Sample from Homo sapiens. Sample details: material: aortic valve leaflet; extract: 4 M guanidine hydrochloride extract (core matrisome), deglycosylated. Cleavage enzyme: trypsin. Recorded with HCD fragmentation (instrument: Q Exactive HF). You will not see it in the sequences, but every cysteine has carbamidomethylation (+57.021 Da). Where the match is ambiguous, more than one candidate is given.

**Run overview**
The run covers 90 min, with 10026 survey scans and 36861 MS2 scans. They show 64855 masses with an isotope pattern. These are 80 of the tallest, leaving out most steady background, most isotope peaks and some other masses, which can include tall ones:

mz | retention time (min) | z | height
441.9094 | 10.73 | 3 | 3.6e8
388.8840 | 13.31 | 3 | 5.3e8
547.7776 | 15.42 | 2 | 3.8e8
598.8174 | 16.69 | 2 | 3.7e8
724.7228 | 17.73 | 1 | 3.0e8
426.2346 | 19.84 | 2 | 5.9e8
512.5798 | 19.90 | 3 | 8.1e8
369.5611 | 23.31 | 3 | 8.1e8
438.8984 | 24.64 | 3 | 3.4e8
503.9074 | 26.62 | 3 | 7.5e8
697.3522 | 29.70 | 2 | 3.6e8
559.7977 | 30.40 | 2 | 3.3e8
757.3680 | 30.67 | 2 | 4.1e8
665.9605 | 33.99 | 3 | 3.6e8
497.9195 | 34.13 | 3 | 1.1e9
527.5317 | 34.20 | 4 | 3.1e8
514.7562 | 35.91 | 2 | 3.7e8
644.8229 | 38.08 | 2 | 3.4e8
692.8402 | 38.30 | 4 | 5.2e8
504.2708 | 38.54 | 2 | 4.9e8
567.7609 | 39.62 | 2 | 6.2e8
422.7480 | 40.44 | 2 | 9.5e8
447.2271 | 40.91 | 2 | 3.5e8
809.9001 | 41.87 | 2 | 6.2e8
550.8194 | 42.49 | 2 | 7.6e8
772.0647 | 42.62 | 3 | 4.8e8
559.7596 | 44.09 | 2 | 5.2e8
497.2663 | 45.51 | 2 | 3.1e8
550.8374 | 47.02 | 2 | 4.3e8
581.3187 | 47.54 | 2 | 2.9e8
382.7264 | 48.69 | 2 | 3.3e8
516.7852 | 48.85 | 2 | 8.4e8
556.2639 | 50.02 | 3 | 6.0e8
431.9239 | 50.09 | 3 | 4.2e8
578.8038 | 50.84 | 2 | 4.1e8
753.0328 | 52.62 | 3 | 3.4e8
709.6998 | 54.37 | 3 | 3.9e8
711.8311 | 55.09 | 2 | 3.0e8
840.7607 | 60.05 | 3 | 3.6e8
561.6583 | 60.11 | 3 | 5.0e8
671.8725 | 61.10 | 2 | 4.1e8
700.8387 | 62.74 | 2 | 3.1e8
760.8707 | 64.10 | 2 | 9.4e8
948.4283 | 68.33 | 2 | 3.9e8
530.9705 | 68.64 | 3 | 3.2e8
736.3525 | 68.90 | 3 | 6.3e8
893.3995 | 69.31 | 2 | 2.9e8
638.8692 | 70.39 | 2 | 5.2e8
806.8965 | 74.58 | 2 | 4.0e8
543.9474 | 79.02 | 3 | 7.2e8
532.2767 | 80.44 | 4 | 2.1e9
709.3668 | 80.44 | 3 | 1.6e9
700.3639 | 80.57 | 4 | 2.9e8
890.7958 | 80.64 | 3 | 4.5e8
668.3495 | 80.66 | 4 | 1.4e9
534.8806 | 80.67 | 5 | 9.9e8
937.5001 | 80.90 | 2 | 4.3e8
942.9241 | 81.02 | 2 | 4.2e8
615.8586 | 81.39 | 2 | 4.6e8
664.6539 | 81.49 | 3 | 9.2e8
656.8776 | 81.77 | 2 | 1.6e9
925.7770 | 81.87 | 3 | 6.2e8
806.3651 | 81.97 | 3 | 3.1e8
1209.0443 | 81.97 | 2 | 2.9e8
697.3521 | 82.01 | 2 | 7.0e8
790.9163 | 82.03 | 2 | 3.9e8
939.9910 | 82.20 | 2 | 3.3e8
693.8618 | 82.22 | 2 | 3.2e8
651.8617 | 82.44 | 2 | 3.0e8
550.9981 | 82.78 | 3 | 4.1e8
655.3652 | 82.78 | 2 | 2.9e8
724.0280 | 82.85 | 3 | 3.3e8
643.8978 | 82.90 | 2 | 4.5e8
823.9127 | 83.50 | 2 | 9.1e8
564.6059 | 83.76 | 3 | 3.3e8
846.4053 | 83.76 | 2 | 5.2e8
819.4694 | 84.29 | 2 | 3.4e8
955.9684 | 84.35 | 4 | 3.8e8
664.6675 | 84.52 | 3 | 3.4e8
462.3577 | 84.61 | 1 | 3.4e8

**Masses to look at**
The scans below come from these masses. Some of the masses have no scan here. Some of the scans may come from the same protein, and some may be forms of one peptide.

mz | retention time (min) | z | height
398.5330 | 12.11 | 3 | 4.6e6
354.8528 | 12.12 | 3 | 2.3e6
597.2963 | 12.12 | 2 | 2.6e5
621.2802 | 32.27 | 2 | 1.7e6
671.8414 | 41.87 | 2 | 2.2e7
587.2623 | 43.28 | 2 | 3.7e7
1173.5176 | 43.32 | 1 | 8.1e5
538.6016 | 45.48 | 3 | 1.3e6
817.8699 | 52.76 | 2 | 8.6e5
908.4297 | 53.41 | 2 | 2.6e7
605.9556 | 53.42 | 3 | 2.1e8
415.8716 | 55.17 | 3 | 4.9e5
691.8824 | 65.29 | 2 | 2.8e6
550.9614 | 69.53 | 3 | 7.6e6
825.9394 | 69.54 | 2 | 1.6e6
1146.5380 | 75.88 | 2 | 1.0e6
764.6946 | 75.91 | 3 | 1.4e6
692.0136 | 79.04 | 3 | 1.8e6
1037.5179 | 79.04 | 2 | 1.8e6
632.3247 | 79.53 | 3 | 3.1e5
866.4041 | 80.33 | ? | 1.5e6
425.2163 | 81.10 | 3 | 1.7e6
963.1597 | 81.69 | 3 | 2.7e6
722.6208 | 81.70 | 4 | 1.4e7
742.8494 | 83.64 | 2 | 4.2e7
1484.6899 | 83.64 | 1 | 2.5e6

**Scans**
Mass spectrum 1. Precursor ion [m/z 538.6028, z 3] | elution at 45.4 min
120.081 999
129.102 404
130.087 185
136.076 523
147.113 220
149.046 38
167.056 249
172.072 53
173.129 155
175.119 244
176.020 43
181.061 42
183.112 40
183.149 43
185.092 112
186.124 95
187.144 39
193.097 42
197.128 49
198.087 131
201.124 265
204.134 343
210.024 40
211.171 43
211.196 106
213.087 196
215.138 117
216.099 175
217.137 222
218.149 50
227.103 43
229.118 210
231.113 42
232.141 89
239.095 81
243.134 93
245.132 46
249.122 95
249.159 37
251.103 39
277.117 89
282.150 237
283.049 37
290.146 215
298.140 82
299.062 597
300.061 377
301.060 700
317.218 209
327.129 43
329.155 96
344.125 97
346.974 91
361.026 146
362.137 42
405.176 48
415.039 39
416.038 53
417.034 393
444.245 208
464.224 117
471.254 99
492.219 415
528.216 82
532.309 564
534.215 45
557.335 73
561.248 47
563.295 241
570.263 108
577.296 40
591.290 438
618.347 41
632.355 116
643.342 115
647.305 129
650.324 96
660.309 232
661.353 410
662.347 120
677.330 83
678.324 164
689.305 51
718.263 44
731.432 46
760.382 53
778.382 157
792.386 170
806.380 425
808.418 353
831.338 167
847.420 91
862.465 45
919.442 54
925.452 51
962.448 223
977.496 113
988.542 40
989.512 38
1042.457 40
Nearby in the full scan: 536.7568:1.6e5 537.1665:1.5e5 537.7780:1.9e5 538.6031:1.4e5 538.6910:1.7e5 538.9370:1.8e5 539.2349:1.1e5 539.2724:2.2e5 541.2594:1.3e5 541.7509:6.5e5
Annotation: 147.113 y1+ +K | 204.134 y2+ +G | 317.218 y3+ +L | 532.309 y6+ +GSA | 661.353 y7+ +E | 808.418 y8+ +F | 329.155 b3+ +GRD | 492.219 b4+ +Y | 591.290 b5+ +V | 678.324 b6+ +S | 806.380 b7+ +Q | 570.263 b10++ +FEG | 129.102 y1-H2O+ | 130.087 y1-NH3+ | 186.124 y2-H2O+ | 643.342 y7-H2O+ | 919.442 y9-NH3+ | 660.309 b6-H2O+ | 561.248 b10-H2O++ | 464.224 a4+ | 563.295 a5+ | 650.324 a6+ | 778.382 a7+ | 198.087 int GSA-H2O | 216.099 int GSA | 405.176 int QFE | 120.081 F immonium | 136.076 Y immonium
Peptide call: GRDYVSQFEGSALGK (confidence 99%)
Protein: Apolipoprotein A-I (APOA1, P02647)

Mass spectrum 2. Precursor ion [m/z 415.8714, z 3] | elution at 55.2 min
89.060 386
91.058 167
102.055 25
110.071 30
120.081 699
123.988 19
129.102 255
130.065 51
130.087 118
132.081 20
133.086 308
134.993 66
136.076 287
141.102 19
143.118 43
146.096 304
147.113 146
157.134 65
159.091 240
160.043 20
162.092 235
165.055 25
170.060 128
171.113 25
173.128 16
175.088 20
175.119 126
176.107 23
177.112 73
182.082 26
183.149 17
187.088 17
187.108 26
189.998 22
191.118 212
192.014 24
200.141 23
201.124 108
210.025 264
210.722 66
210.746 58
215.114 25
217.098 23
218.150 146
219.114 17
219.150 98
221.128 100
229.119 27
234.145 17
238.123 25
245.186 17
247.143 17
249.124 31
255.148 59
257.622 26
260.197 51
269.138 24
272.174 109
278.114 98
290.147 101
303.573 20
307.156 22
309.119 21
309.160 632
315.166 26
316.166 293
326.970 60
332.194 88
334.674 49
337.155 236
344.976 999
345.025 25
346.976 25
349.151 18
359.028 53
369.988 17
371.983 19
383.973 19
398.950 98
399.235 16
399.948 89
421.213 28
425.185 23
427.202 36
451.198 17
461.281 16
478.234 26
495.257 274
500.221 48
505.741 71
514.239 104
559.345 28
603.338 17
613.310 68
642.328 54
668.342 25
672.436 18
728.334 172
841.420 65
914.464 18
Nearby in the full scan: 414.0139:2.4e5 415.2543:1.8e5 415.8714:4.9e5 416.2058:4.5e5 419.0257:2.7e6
Annotation: 175.119 y1+ +R | 290.147 y2+ +N[+0.9840] | 427.202 y3+ +H | 514.239 y4+ +S | 257.622 y4++ | 613.310 y5+ +V | 307.156 y5++ | 728.334 y6+ +D | 841.420 y7+ +L | 421.213 y7++ | 219.114 b2+ +AF | 505.741 y8-NH3++ | 191.118 a2+ | 110.071 H immonium | 120.081 F immonium | 159.091 W immonium
Peptide call: AFWLDVSHN[+0.9840]R (confidence 95%)
Protein: Insulin-like growth factor-binding protein complex acid labile subunit (IGFALS, P35858)

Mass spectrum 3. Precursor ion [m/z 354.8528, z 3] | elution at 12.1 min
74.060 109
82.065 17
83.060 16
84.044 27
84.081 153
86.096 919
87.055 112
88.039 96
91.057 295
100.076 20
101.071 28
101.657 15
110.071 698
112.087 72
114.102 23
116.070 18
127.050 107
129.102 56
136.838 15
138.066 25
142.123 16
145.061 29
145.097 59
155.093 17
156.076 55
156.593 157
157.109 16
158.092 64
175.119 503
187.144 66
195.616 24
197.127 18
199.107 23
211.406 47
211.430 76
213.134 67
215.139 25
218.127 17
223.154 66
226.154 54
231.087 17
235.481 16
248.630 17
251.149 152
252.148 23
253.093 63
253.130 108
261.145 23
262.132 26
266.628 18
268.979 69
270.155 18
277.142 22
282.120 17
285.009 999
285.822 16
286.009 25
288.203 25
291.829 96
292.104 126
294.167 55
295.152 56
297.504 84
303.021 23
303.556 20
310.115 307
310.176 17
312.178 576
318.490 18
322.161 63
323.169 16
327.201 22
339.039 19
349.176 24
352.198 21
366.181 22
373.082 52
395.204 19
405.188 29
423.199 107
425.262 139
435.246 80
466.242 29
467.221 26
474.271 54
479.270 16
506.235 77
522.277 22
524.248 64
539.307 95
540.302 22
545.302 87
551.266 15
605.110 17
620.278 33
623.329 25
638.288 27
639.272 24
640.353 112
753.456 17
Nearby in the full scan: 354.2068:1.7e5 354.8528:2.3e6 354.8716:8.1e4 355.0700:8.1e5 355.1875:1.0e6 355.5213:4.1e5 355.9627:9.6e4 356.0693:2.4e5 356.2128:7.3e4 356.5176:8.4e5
Annotation: 175.119 y1+ +R | 312.178 y2+ +H | 156.593 y2++ | 425.262 y3+ +L | 213.134 y3++ | 539.307 y4+ +N | 270.155 y4++ | 640.353 y5+ +T | 297.504 y7+++ +HL | 310.115 b3+ +GDH | 423.199 b4+ +L | 524.248 b5+ +T | 638.288 b6+ +N | 157.109 y1-H2O+ | 158.092 y1-NH3+ | 294.167 y2-H2O+ | 295.152 y2-NH3+ | 522.277 y4-NH3+ | 623.329 y5-NH3+ | 292.104 b3-H2O+ | 405.188 b4-H2O+ | 506.235 b5-H2O+ | 620.278 b6-H2O+ | 145.061 a2+ | 282.120 a3+ | 395.204 a4+ | 349.176 precursor-NH3+++ | 187.144 int LT-CO | 197.127 int LT-H2O | 215.139 int LT | 223.154 int HL-CO | 251.149 int HL | 253.093 int DH | 352.198 int HLT | 466.242 int HLTN | 467.221 int DHLT | 74.060 T immonium | 86.096 L/I immonium | 87.055 N immonium | 88.039 D immonium | 110.071 H immonium | 112.087 R-NH3 immonium
Peptide call: GDHLTNLHR (confidence 99%)
Protein: Ferritin light chain (FTL, P02792)

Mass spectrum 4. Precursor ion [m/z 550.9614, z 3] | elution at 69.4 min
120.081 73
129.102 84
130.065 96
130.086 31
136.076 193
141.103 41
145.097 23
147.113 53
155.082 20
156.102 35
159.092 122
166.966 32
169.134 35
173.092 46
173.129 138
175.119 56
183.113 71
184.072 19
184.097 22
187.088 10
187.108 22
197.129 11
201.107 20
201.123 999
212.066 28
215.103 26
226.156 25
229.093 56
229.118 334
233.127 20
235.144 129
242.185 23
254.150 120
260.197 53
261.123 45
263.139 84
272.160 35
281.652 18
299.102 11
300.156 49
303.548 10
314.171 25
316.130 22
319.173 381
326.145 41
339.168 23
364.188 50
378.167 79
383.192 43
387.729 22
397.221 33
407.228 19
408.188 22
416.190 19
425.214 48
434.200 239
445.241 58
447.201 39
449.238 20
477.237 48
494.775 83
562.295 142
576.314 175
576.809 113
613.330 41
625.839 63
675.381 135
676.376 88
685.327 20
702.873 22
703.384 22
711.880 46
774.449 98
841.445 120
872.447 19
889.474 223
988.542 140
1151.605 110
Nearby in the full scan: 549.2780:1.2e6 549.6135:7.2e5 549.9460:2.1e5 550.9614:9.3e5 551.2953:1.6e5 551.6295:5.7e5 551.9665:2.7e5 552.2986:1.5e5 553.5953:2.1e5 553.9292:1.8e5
Annotation: 175.119 y1+ +R | 319.173 y3+ +SG | 434.200 y4+ +D | 562.295 y5+ +K | 281.652 y5++ | 675.381 y6+ +L | 774.449 y7+ +V | 387.729 y7++ | 889.474 y8+ +D | 445.241 y8++ | 988.542 y9+ +V | 494.775 y9++ | 1151.605 y10+ +Y | 625.839 y11++ +V | 711.880 y13++ +AT | 229.118 b2+ +DL | 300.156 b3+ +A | 416.190 y4-H2O+ | 872.447 y8-NH3+ | 702.873 y13-H2O++ | 383.192 b4-H2O+ | 201.123 a2+ | 272.160 a3+ | 145.097 int AT-CO | 155.082 int AT-H2O | 173.092 int AT | 187.108 int VD-CO | 215.103 int VD | 235.144 int VY-CO | 242.185 int LK | 263.139 int VY | 314.171 int VDV | 364.188 int TVY | 378.167 int YVD | 477.237 int VYVD | 136.076 Y immonium
Peptide call: DLATVYVDVLKDSGR (confidence 99%)
Protein: Apolipoprotein A-I (APOA1, P02647)

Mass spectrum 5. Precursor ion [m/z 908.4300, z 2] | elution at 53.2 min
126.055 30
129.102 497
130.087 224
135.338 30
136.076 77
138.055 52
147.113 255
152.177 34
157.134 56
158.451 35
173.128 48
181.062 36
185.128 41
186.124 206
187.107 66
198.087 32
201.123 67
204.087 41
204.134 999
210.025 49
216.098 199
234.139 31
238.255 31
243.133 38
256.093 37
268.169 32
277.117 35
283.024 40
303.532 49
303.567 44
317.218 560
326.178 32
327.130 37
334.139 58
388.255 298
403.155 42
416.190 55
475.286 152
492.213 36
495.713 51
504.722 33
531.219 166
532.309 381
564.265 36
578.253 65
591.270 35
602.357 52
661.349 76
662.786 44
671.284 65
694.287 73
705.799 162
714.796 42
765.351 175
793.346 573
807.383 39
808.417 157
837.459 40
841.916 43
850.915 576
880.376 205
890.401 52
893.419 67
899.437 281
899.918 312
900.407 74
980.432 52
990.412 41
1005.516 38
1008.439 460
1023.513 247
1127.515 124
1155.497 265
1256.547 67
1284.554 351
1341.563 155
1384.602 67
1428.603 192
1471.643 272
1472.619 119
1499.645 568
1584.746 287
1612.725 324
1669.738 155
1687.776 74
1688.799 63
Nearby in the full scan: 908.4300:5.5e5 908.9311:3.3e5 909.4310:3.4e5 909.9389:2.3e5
Compared with scan 1, the neutral mass is about 202.06 Da heavier. Recurring here: scan 1's y1+, y2+, y3+, y6+, y7+ and y8+. Shifted by that mass: that scan's b3+ to 531.219 (b5+ here), b4+ to 694.287 (b6+ here), b5+ to 793.346 (b7+ here), b6+ to 880.376 (b8+ here), b7+ to 1008.439 (b9+ here).
Annotation: 147.113 y1+ +K | 204.134 y2+ +G | 317.218 y3+ +L | 388.255 y4+ +A | 475.286 y5+ +S | 532.309 y6+ +G | 661.349 y7+ +E | 808.417 y8+ +F | 1023.513 y10+ +SQ | 850.915 y16++ | 416.190 b4+ | 531.219 b5+ +D | 694.287 b6+ +Y | 793.346 b7+ +V | 880.376 b8+ +S | 1008.439 b9+ +Q | 504.722 b9++ | 1155.497 b10+ +F | 578.253 b10++ | 1284.554 b11+ +E | 1341.563 b12+ +G | 671.284 b12++ | 1428.603 b13+ +S | 714.796 b13++ | 1499.645 b14+ +A | 1612.725 b15+ +L | 1669.738 b16+ +G | 129.102 y1-H2O+ | 130.087 y1-NH3+ | 186.124 y2-H2O+ | 187.107 y2-NH3+ | 1005.516 y10-H2O+ | 841.916 y16-H2O++ | 990.412 b9-H2O+ | 495.713 b9-H2O++ | 662.786 b12-NH3++ | 705.799 b13-H2O++ | 765.351 a7+ | 1127.515 a10+ | 1256.547 a11+ | 1471.643 a14+ | 899.437 precursor-H2O++ | 899.918 precursor-NH3++ | 157.134 int AL-CO | 185.128 int AL | 198.087 int SQ-H2O | 216.098 int SQ | 277.117 int FE | 334.139 int FEG | 136.076 Y immonium
Peptide call: DSGRDYVSQFEGSALGK (confidence 99%)
Protein: Apolipoprotein A-I (APOA1, P02647)

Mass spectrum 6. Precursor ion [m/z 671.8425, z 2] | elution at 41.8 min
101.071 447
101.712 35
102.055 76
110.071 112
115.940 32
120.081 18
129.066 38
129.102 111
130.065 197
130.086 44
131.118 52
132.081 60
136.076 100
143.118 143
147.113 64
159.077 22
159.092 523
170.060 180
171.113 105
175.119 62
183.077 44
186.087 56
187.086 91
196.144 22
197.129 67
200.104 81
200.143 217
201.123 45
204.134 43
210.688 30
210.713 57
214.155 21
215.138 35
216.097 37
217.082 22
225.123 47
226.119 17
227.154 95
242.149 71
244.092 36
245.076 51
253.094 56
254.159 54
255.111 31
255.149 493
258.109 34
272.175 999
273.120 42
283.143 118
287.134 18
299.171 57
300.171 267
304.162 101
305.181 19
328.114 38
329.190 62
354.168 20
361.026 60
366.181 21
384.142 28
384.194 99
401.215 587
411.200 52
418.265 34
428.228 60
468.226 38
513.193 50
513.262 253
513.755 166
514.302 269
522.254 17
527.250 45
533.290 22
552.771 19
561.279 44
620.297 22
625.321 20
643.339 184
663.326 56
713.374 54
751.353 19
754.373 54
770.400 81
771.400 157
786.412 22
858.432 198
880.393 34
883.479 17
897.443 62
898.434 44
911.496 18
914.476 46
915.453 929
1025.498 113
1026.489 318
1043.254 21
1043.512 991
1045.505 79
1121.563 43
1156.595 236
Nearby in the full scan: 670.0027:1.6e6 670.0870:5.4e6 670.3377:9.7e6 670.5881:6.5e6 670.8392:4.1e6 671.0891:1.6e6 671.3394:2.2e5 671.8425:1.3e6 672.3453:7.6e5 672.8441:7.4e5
Annotation: 304.162 y2+ +RE | 401.215 y3+ +P | 514.302 y4+ +L | 643.339 y5+ +E | 771.400 y6+ +Q | 858.432 y7+ +S | 915.453 y8+ +G | 1043.512 y9+ +Q | 1156.595 y10+ +L | 300.171 b2+ +WL | 428.228 b3+ +Q | 287.134 y2-NH3+ | 754.373 y6-NH3+ | 897.443 y8-H2O+ | 898.434 y8-NH3+ | 1025.498 y9-H2O+ | 1026.489 y9-NH3+ | 411.200 b3-NH3+ | 468.226 b4-NH3+ | 272.175 a2+ | 663.326 precursor-NH3++ | 186.087 int QG | 214.155 int LQ-CO | 216.097 int SQ | 242.149 int LQ | 254.159 int PR | 255.111 int QGS-H2O | 258.109 int QE | 273.120 int QGS | 299.171 int LQG | 101.071 Q immonium | 102.055 E immonium | 159.092 W immonium
Peptide call: WLQGSQELPRE (confidence 99%)
Protein: Immunoglobulin heavy constant alpha 1 (IGHA1, P01876) (or a close relative)

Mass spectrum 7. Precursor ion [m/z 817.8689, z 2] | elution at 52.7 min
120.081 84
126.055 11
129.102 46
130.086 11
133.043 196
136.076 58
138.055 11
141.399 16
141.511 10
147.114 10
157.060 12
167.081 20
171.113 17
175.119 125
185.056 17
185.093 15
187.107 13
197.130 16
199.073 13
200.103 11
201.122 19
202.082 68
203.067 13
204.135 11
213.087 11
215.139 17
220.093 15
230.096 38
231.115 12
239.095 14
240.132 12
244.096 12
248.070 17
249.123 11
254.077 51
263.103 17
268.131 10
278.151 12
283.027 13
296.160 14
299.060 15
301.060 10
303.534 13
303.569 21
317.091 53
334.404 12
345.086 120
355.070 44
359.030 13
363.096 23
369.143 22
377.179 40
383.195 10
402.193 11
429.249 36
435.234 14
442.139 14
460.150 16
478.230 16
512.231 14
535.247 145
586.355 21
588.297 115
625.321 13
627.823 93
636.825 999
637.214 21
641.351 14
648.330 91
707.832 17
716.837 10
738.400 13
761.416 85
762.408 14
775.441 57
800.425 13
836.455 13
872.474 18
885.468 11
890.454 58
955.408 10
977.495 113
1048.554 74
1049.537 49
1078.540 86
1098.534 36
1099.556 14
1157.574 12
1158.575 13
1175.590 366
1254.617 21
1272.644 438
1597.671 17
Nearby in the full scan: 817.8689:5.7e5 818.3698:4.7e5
Annotation: 175.119 y1+ +R | 377.179 y3+ +SD | 478.230 y4+ +T | 535.247 y5+ +G | 648.330 y6+ +L | 761.416 y7+ +L | 890.454 y8+ +E | 977.495 y9+ +S | 1078.540 y10+ +T | 1175.590 y11+ +P | 588.297 y11++ | 1272.644 y12+ +P | 636.825 y12++ | 716.837 y13++ +C | 203.067 b2+ +N[+0.9840]S | 363.096 b3+ +C | 460.150 b4+ +P | 1157.574 y11-H2O+ | 1158.575 y11-NH3+ | 1254.617 y12-H2O+ | 627.823 y12-H2O++ | 707.832 y13-H2O++ | 185.056 b2-H2O+ | 345.086 b3-H2O+ | 442.139 b4-H2O+ | 171.113 int LG | 248.070 int SC | 278.151 int PPT-H2O | 296.160 int PPT | 383.195 int PPTS | 625.321 int PPTSEL | 641.351 int PTSELL | 133.043 C(cam) immonium
Peptide call: N[+0.9840]SCPPTSELLGTSDR (confidence 98%)
Protein: Glutathione peroxidase 3 (GPX3, P22352)

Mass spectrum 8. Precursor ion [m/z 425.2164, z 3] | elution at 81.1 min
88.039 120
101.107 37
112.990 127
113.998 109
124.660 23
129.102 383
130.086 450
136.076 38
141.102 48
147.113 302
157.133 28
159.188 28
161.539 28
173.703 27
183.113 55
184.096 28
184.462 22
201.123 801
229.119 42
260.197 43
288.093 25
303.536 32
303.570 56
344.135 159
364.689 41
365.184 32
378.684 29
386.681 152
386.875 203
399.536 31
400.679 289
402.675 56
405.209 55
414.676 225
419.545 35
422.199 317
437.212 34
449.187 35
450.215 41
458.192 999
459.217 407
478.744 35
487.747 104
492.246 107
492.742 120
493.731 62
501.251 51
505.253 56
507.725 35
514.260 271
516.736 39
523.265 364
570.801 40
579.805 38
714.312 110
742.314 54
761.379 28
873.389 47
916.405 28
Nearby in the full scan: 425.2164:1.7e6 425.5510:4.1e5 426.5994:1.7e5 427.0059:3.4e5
Annotation: 147.113 y1+ +K | 260.197 y2+ +L | 487.747 y8++ | 523.265 y9++ +A | 579.805 y10++ +L | 386.875 y10+++ | 229.119 b2+ +DL | 129.102 y1-H2O+ | 130.086 y1-NH3+ | 378.684 y6-H2O++ | 478.744 y8-H2O++ | 514.260 y9-H2O++ | 570.801 y10-H2O++ | 88.039 a1+ | 201.123 a2+ | 419.545 precursor-NH3+++ | 101.107 K immonium | 136.076 Y immonium
Peptide call: DLATVYVDVLK and a calcium ion in place of two protons (+37.947 Da), position not fixed by the fragments (confidence 90%)
Protein: Apolipoprotein A-I (APOA1, P02647)

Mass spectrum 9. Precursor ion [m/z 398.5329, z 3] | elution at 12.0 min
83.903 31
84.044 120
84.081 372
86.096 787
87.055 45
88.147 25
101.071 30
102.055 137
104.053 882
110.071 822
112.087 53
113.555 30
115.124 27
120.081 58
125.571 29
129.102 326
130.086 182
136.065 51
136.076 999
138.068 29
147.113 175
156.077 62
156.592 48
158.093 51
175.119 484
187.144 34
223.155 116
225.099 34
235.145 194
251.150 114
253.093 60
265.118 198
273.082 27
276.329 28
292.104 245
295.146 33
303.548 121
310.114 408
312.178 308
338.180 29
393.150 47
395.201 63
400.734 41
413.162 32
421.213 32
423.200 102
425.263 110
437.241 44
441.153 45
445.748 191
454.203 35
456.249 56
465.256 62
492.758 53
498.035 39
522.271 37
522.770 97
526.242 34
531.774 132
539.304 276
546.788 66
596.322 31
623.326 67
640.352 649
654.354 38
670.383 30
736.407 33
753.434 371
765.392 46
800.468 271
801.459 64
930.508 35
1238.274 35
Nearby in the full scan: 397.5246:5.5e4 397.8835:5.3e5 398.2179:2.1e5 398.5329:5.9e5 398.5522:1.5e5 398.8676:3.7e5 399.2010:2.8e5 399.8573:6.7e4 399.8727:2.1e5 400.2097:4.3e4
Against scan 3, this peptide measures about 131.04 Da heavier. The two peak together, so the shorter may have broken off the longer in the ion source. Shared peaks include scan 3's y1+, y2+, y2++, y3+, y4+ and y5+. Shifted by that mass: that scan's b3+ to 441.153 (b4+ here).
Annotation: 175.119 y1+ +R | 312.178 y2+ +H | 156.592 y2++ | 425.263 y3+ +L | 539.304 y4+ +N | 640.352 y5+ +T | 753.434 y6+ +L | 445.748 y7++ +H | 531.774 y9++ +GD | 441.153 b4+ | 158.093 y1-NH3+ | 295.146 y2-NH3+ | 522.271 y4-NH3+ | 623.326 y5-NH3+ | 736.407 y6-NH3+ | 437.241 y7-NH3++ | 522.770 y9-H2O++ | 413.162 a4+ | 223.155 int HL-CO | 225.099 int DH-CO | 251.150 int HL | 253.093 int DH | 310.114 int GDH | 423.200 int GDHL | 86.096 L/I immonium | 87.055 N immonium | 104.053 M immonium | 110.071 H immonium | 112.087 R-NH3 immonium
Peptide call: MGDHLTNLHR (confidence 99%)
Protein: Ferritin light chain (FTL, P02792)

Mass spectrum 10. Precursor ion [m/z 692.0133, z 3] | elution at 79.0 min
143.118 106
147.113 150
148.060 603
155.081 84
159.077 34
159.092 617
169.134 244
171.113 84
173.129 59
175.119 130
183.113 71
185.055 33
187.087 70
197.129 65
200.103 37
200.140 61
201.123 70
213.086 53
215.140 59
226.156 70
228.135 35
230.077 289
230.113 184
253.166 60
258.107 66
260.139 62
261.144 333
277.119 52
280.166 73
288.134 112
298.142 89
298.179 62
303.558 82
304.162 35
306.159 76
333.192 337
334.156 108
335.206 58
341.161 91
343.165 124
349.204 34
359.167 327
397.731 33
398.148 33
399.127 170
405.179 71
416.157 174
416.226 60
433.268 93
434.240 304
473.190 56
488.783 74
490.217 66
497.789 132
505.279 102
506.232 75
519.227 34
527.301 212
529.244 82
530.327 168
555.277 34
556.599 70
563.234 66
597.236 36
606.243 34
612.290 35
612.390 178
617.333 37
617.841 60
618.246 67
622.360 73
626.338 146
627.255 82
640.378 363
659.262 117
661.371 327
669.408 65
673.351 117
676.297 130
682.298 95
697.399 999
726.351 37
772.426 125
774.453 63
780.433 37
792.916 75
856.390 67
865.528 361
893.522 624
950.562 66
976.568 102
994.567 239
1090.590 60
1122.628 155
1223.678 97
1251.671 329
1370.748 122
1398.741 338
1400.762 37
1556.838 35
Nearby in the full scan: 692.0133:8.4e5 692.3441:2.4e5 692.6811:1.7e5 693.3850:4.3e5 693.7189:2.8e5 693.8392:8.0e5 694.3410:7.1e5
Annotation: 148.060 y1+ +E | 261.144 y2+ +L | 490.217 y4+ +DN | 676.297 y5+ +W | 527.301 b4+ | 640.378 b5+ +L | 697.399 b6+ +G | 349.204 b6++ | 397.731 b7++ +P | 893.522 b8+ +V | 994.567 b9+ +T | 497.789 b9++ | 1122.628 b10+ +Q | 1251.671 b11+ +E | 626.338 b11++ | 1398.741 b12+ +F | 792.916 b13++ +W | 473.190 y4-NH3+ | 659.262 y5-NH3+ | 253.166 b2-NH3+ | 976.568 b9-H2O+ | 488.783 b9-H2O++ | 617.333 b11-H2O++ | 669.408 a6+ | 865.528 a8+ | 1223.678 a11+ | 1370.748 a12+ | 143.118 int LG-CO | 155.081 int GP | 169.134 int PV-CO | 171.113 int LG | 173.129 int VT-CO | 183.113 int VT-H2O | 197.129 int PV | 200.140 int NL-CO | 201.123 int VT | 228.135 int NL | 230.077 int DN | 230.113 int TQ | 258.107 int EQ | 277.119 int EF | 280.166 int PVT-H2O | 298.179 int PVT | 306.159 int FW-CO | 334.156 int FW | 343.165 int DNL | 405.179 int QEF | 416.157 int WDN | 529.244 int WDNL | 555.277 int PVTQE | 159.092 W immonium
Peptide call: LREQLGPVTQEFWDNLE (confidence 99%)
Protein: Apolipoprotein A-I (APOA1, P02647)

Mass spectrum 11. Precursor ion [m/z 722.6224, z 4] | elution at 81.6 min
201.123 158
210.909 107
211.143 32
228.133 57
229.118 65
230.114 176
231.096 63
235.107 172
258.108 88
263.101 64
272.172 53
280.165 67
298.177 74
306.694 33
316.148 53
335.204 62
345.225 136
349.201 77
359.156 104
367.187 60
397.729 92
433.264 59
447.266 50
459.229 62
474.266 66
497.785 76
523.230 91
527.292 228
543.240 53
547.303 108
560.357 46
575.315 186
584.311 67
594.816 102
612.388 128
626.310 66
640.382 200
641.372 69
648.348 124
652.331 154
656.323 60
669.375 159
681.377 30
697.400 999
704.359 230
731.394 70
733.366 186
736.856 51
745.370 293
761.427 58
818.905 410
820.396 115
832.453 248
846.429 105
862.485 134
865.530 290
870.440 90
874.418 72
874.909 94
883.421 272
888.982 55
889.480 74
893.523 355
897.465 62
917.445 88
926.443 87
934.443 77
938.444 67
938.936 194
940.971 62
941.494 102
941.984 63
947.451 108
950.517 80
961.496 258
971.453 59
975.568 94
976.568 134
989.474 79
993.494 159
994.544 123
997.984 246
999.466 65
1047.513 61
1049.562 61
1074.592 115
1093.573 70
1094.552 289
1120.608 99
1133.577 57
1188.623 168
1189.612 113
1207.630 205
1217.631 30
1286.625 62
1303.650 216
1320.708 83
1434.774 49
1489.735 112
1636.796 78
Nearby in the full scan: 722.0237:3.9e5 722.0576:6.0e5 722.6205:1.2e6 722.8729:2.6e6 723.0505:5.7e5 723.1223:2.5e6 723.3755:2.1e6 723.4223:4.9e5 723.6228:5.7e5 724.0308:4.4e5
Relative to scan 10, this peptide measures about 813.44 Da heavier. The peaks in common include scan 10's b4+, b5+, b6+, b6++, b7++, b8+ and b9++. Shifted by that mass: scan 10's y1+ to 961.496 (y8+ here), y2+ to 1074.592 (y9+ here), y4+ to 1303.650 (y11+ here), y5+ to 1489.735 (y12+ here).
Annotation: 345.225 y3+ +GLR | 474.266 y4+ +E | 575.315 y5+ +T | 704.359 y6+ +E | 832.453 y7+ +K | 961.496 y8+ +E | 1074.592 y9+ +L | 1188.623 y10+ +N | 594.816 y10++ | 1303.650 y11+ +D | 652.331 y11++ | 1489.735 y12+ +W | 745.370 y12++ | 1636.796 y13+ +F | 818.905 y13++ | 883.421 y14++ +E | 947.451 y15++ +Q | 997.984 y16++ +T | 1047.513 y17++ +V | 527.292 b4+ | 640.382 b5+ +L | 697.400 b6+ +G | 349.201 b6++ | 397.729 b7++ +P | 893.523 b8+ +V | 447.266 b8++ | 497.785 b9++ +T | 1286.625 y11-NH3+ | 736.856 y12-NH3++ | 874.418 y14-H2O++ | 874.909 y14-NH3++ | 938.444 y15-H2O++ | 938.936 y15-NH3++ | 989.474 y16-NH3++ | 976.568 b9-H2O+ | 612.388 a5+ | 865.530 a8+ | 201.123 int VT | 228.133 int NL | 230.114 int TQ | 231.096 int ET | 258.108 int EQ | 280.165 int PVT-H2O | 298.177 int PVT | 359.156 int TQE
Peptide call: LREQLGPVTQEFWDNLEKETEGLR (confidence 99%)
Protein: Apolipoprotein A-I (APOA1, P02647)

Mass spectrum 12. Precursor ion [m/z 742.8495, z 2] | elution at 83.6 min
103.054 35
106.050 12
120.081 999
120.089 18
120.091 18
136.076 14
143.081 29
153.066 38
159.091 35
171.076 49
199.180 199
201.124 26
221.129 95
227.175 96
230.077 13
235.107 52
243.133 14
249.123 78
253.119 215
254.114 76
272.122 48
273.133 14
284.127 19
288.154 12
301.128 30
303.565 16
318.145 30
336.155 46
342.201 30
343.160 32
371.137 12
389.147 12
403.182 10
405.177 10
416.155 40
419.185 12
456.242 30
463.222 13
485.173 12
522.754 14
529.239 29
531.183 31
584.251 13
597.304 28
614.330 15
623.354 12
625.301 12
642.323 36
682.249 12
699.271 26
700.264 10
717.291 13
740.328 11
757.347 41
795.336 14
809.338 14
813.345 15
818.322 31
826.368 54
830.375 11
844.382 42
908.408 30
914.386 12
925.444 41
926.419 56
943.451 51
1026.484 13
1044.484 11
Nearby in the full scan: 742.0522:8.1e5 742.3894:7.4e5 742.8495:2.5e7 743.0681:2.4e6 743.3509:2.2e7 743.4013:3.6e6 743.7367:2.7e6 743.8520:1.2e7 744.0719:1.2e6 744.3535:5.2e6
Annotation: 106.050 y1+ +S | 253.119 y2+ +F | 227.175 b2+ +LL | 342.201 b3+ +D | 456.242 b4+ +N | 642.323 b5+ +W | 757.347 b6+ +D | 844.382 b7+ +S | 943.451 b8+ +V | 1044.484 b9+ +T | 235.107 y2-H2O+ | 336.155 y3-H2O+ | 625.301 b5-NH3+ | 740.328 b6-NH3+ | 826.368 b7-H2O+ | 925.444 b8-H2O+ | 926.419 b8-NH3+ | 1026.484 b9-H2O+ | 199.180 a2+ | 614.330 a5+ | 201.124 int VT | 221.129 int TF-CO | 230.077 int DN | 249.123 int TF | 273.133 int NW-CO | 288.154 int SVT | 301.128 int NW | 343.160 int LDN | 371.137 int WDS-H2O | 389.147 int WDS | 403.182 int DSVT | 416.155 int DNW | 529.239 int LDNW | 531.183 int DNWD | 120.081 F immonium | 159.091 W immonium
Peptide call: LLDNWDSVTSTFS (confidence 99%)
Protein: Apolipoprotein A-I (APOA1, P02647)

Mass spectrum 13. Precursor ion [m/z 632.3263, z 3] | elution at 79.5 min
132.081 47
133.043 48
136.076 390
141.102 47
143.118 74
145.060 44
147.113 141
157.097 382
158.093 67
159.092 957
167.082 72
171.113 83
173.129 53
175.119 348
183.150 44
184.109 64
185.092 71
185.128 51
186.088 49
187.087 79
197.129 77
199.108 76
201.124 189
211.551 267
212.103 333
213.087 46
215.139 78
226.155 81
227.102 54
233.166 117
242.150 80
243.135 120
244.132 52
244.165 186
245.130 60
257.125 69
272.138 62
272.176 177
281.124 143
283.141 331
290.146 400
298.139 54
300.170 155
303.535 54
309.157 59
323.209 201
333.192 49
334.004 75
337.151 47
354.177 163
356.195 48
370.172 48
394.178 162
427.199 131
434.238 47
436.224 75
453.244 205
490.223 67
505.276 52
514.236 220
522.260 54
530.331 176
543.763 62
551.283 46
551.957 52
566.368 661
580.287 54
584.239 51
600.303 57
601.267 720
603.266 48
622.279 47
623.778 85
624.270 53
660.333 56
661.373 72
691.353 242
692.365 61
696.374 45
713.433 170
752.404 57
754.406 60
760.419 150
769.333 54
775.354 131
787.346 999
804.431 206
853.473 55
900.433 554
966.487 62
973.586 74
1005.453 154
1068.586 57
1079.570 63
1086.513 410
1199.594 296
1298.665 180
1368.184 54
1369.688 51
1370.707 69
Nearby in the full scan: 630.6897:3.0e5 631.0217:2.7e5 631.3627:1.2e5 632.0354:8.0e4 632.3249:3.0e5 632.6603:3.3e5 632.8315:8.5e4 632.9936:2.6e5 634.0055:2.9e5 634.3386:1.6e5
Annotation: 175.119 y1+ +R | 290.146 y2+ +N[+0.9840] | 427.199 y3+ +H | 514.236 y4+ +S | 601.267 y5+ +S | 787.346 y6+ +W | 394.178 y6++ | 900.433 y7+ +L | 1086.513 y8+ +W | 543.763 y8++ | 1199.594 y9+ +L | 600.303 y9++ | 1298.665 y10+ +V | 1369.688 y11+ +A | 551.283 y14+++ +PNA | 157.097 b2+ +VG | 244.132 b3+ +S | 696.374 b8+ | 158.093 y1-NH3+ | 272.138 y2-H2O+ | 584.239 y5-NH3+ | 769.333 y6-H2O+ | 143.118 int AV-CO | 145.060 int GS | 167.082 int SP-H2O | 171.113 int AV | 184.109 int PN-CO | 185.092 int SP | 186.088 int NA | 212.103 int PN | 242.150 int AAV | 257.125 int NAA | 272.176 int LW-CO | 283.141 int PNA | 300.170 int LW | 354.177 int PNAA | 356.195 int NAAV | 370.172 int SPNA | 453.244 int PNAAV | 159.092 W immonium
Peptide call: VGSPNAAVLWLWSSHN[+0.9840]R (confidence 99%)
Protein: Sulfhydryl oxidase 1 (QSOX1, O00391)

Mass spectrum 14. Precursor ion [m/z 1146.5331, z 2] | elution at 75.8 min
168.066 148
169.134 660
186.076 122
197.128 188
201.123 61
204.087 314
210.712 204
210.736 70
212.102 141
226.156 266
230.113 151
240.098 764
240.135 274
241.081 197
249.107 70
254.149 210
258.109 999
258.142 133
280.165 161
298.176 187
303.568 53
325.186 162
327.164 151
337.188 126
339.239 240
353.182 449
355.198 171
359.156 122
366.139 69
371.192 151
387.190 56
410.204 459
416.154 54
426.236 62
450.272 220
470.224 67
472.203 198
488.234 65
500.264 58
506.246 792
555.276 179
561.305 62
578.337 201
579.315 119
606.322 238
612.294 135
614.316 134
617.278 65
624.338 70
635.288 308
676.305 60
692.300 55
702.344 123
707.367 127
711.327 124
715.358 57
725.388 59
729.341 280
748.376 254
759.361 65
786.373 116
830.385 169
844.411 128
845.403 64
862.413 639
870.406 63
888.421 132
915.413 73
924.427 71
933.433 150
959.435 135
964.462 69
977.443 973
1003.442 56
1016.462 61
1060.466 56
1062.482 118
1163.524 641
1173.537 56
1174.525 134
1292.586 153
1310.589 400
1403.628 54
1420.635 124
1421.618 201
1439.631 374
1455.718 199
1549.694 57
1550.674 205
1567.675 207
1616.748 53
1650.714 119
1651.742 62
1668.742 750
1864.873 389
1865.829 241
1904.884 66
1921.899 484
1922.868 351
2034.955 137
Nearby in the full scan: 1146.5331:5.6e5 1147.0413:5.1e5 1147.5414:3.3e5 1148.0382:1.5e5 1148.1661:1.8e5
Annotation: 249.107 y2+ +TE | 506.246 y4+ +KE | 635.288 y5+ +E | 748.376 y6+ +L | 862.413 y7+ +N | 977.443 y8+ +D | 1163.524 y9+ +W | 1310.589 y10+ +F | 1439.631 y11+ +E | 1567.675 y12+ +Q | 1668.742 y13+ +T | 1864.873 y15+ +PV | 1921.899 y16+ +G | 2034.955 y17+ +L | 258.109 b2+ +EQ | 371.192 b3+ +L | 624.338 b6+ +GPV | 725.388 b7+ +T | 488.234 y4-H2O+ | 617.278 y5-H2O+ | 844.411 y7-H2O+ | 845.403 y7-NH3+ | 959.435 y8-H2O+ | 1292.586 y10-H2O+ | 1421.618 y11-H2O+ | 711.327 y11-H2O++ | 1549.694 y12-H2O+ | 1550.674 y12-NH3+ | 1650.714 y13-H2O+ | 1651.742 y13-NH3+ | 924.427 y15-NH3++ | 1904.884 y16-NH3+ | 240.098 b2-H2O+ | 241.081 b2-NH3+ | 353.182 b3-H2O+ | 410.204 b4-H2O+ | 606.322 b6-H2O+ | 707.367 b7-H2O+ | 964.462 b9-H2O+ | 230.113 a2+ | 169.134 int PV-CO | 197.128 int PV | 201.123 int VT | 240.135 int EK-H2O | 254.149 int GPV | 258.142 int EK | 280.165 int PVT-H2O | 298.176 int PVT | 355.198 int GPVT | 359.156 int TQE | 387.190 int EKE | 416.154 int WDN | 426.236 int PVTQ | 472.203 int DNLE | 555.276 int PVTQE | 702.344 int PVTQEF
Peptide call: EQLGPVTQEFWDNLEKETE (confidence 99%)
Protein: Apolipoprotein A-I (APOA1, P02647)

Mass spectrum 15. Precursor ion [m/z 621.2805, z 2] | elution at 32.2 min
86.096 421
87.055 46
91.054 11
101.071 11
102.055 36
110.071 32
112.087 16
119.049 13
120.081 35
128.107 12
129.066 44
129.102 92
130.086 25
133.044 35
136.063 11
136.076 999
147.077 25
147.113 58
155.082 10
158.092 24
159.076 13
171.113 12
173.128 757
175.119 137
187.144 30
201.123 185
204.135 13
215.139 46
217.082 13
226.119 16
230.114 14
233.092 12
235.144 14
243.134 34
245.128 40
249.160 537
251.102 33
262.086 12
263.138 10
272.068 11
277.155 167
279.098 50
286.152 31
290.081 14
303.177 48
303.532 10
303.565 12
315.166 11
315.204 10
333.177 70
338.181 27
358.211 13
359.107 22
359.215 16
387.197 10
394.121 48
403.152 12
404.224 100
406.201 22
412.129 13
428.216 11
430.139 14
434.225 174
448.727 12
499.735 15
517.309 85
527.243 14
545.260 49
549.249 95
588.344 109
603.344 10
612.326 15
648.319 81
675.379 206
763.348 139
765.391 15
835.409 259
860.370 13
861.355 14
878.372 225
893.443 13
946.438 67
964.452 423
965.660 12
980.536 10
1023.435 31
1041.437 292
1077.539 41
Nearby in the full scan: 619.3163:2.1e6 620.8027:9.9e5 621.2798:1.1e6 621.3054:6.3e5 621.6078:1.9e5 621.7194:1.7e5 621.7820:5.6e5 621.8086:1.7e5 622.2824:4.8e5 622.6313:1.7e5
Annotation: 147.113 y1+ +K | 333.177 y3+ +GE | 434.225 y4+ +T | 549.249 y5+ +D | 648.319 y6+ +V | 763.348 y7+ +D | 878.372 y8+ +D | 1041.437 y9+ +Y | 201.123 b2+ +SL | 129.102 y1-H2O+ | 130.086 y1-NH3+ | 315.166 y3-H2O+ | 860.370 y8-H2O+ | 173.128 a2+ | 159.076 int TG | 217.082 int DT | 251.102 int YD-CO | 279.098 int YD | 394.121 int YDD | 86.096 L/I immonium | 102.055 E immonium | 136.076 Y immonium
Peptide call: SLYDDVDTGEK (confidence 99%)
Protein: Collagen alpha-1(XII) chain (COL12A1, Q99715)
Apparently also in the isolation window: YLECSALTQR [z=2] - 175.119 y1+ | 277.155 b2+ | 303.177 y2+ | 404.224 y3+ | 517.309 y4+ | 588.344 y5+ | 675.379 y6+ | 835.409 y7+ | 964.452 y8+ | 1077.539 y9+

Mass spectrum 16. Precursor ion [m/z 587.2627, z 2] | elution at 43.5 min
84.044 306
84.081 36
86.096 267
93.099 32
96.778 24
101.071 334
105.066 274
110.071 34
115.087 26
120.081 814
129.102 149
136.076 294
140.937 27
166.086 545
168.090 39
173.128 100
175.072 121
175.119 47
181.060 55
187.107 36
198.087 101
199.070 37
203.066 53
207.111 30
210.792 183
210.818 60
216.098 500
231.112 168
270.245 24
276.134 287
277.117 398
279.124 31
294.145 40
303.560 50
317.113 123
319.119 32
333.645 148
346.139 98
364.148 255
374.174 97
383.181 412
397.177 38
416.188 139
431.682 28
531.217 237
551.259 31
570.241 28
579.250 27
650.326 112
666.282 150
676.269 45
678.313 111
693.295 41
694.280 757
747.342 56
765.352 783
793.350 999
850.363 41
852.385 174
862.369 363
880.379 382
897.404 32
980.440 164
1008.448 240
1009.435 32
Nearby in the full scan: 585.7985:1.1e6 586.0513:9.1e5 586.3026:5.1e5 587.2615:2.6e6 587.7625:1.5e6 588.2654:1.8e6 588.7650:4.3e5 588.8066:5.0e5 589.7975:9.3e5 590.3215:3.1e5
Compared with scan 5, the neutral mass is about 642.33 Da lighter. The peaks in common include that scan's b4+, b5+, b6+, b7+, b8+ and b9+. Shifted by that mass: scan 5's y8+ to 166.086 (y1+ here).
Annotation: 166.086 y1+ +F | 294.145 y2+ +Q | 203.066 b2+ +DS | 416.188 b4+ +GR | 531.217 b5+ +D | 694.280 b6+ +Y | 793.350 b7+ +V | 397.177 b7++ | 880.379 b8+ +S | 1008.448 b9+ +Q | 276.134 y2-H2O+ | 277.117 y2-NH3+ | 364.148 y3-NH3+ | 897.404 y7-NH3+ | 676.269 b6-H2O+ | 862.369 b8-H2O+ | 175.072 a2+ | 666.282 a6+ | 765.352 a7+ | 852.385 a8+ | 980.440 a9+ | 187.107 int VS | 198.087 int SQ-H2O | 216.098 int SQ | 84.044 Q-NH3 immonium | 101.071 Q immonium | 120.081 F immonium | 136.076 Y immonium
Peptide call: DSGRDYVSQF (confidence 99%)
Protein: Apolipoprotein A-I (APOA1, P02647)

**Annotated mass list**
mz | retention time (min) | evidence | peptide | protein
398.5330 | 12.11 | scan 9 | MGDHLTNLHR | FTL
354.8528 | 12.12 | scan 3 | GDHLTNLHR | FTL
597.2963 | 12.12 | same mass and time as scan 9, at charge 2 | MGDHLTNLHR | FTL
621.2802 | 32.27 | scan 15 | SLYDDVDTGEK | COL12A1
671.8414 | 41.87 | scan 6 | WLQGSQELPRE | IGHA1 (or a close relative)
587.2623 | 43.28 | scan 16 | DSGRDYVSQF | APOA1
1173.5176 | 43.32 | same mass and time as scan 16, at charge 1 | DSGRDYVSQF | APOA1
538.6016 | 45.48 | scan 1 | GRDYVSQFEGSALGK | APOA1
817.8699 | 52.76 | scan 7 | N[+0.9840]SCPPTSELLGTSDR | GPX3
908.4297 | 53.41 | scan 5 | DSGRDYVSQFEGSALGK | APOA1
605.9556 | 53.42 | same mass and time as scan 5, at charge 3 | DSGRDYVSQFEGSALGK | APOA1
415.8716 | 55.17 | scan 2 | AFWLDVSHN[+0.9840]R | IGFALS
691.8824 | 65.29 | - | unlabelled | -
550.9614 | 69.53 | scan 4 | DLATVYVDVLKDSGR | APOA1
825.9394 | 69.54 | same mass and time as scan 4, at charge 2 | DLATVYVDVLKDSGR | APOA1
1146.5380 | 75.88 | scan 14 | EQLGPVTQEFWDNLEKETE | APOA1
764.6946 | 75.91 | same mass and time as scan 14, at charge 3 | EQLGPVTQEFWDNLEKETE | APOA1
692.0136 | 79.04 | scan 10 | LREQLGPVTQEFWDNLE | APOA1
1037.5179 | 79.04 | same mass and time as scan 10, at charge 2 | LREQLGPVTQEFWDNLE | APOA1
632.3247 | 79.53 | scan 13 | VGSPNAAVLWLWSSHN[+0.9840]R | QSOX1
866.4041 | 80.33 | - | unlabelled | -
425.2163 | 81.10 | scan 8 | DLATVYVDVLK and a calcium ion in place of two protons (+37.947 Da), position not fixed by the fragments | APOA1
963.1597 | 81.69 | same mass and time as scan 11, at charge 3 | LREQLGPVTQEFWDNLEKETEGLR | APOA1
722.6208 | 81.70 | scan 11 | LREQLGPVTQEFWDNLEKETEGLR | APOA1
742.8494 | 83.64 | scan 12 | LLDNWDSVTSTFS | APOA1
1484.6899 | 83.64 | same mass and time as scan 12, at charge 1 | LLDNWDSVTSTFS | APOA1

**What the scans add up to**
- Scans 1, 4, 5, 8, 10, 11, 12, 14 and 16: 9 peptides of Apolipoprotein A-I (APOA1, P02647). These scans cover residues 37-64, 70-82 and 84-107 of its 267 residues.
- Scans 3 and 9: 2 peptides of Ferritin light chain (FTL, P02792). These scans cover residues 145-154 of its 175 residues.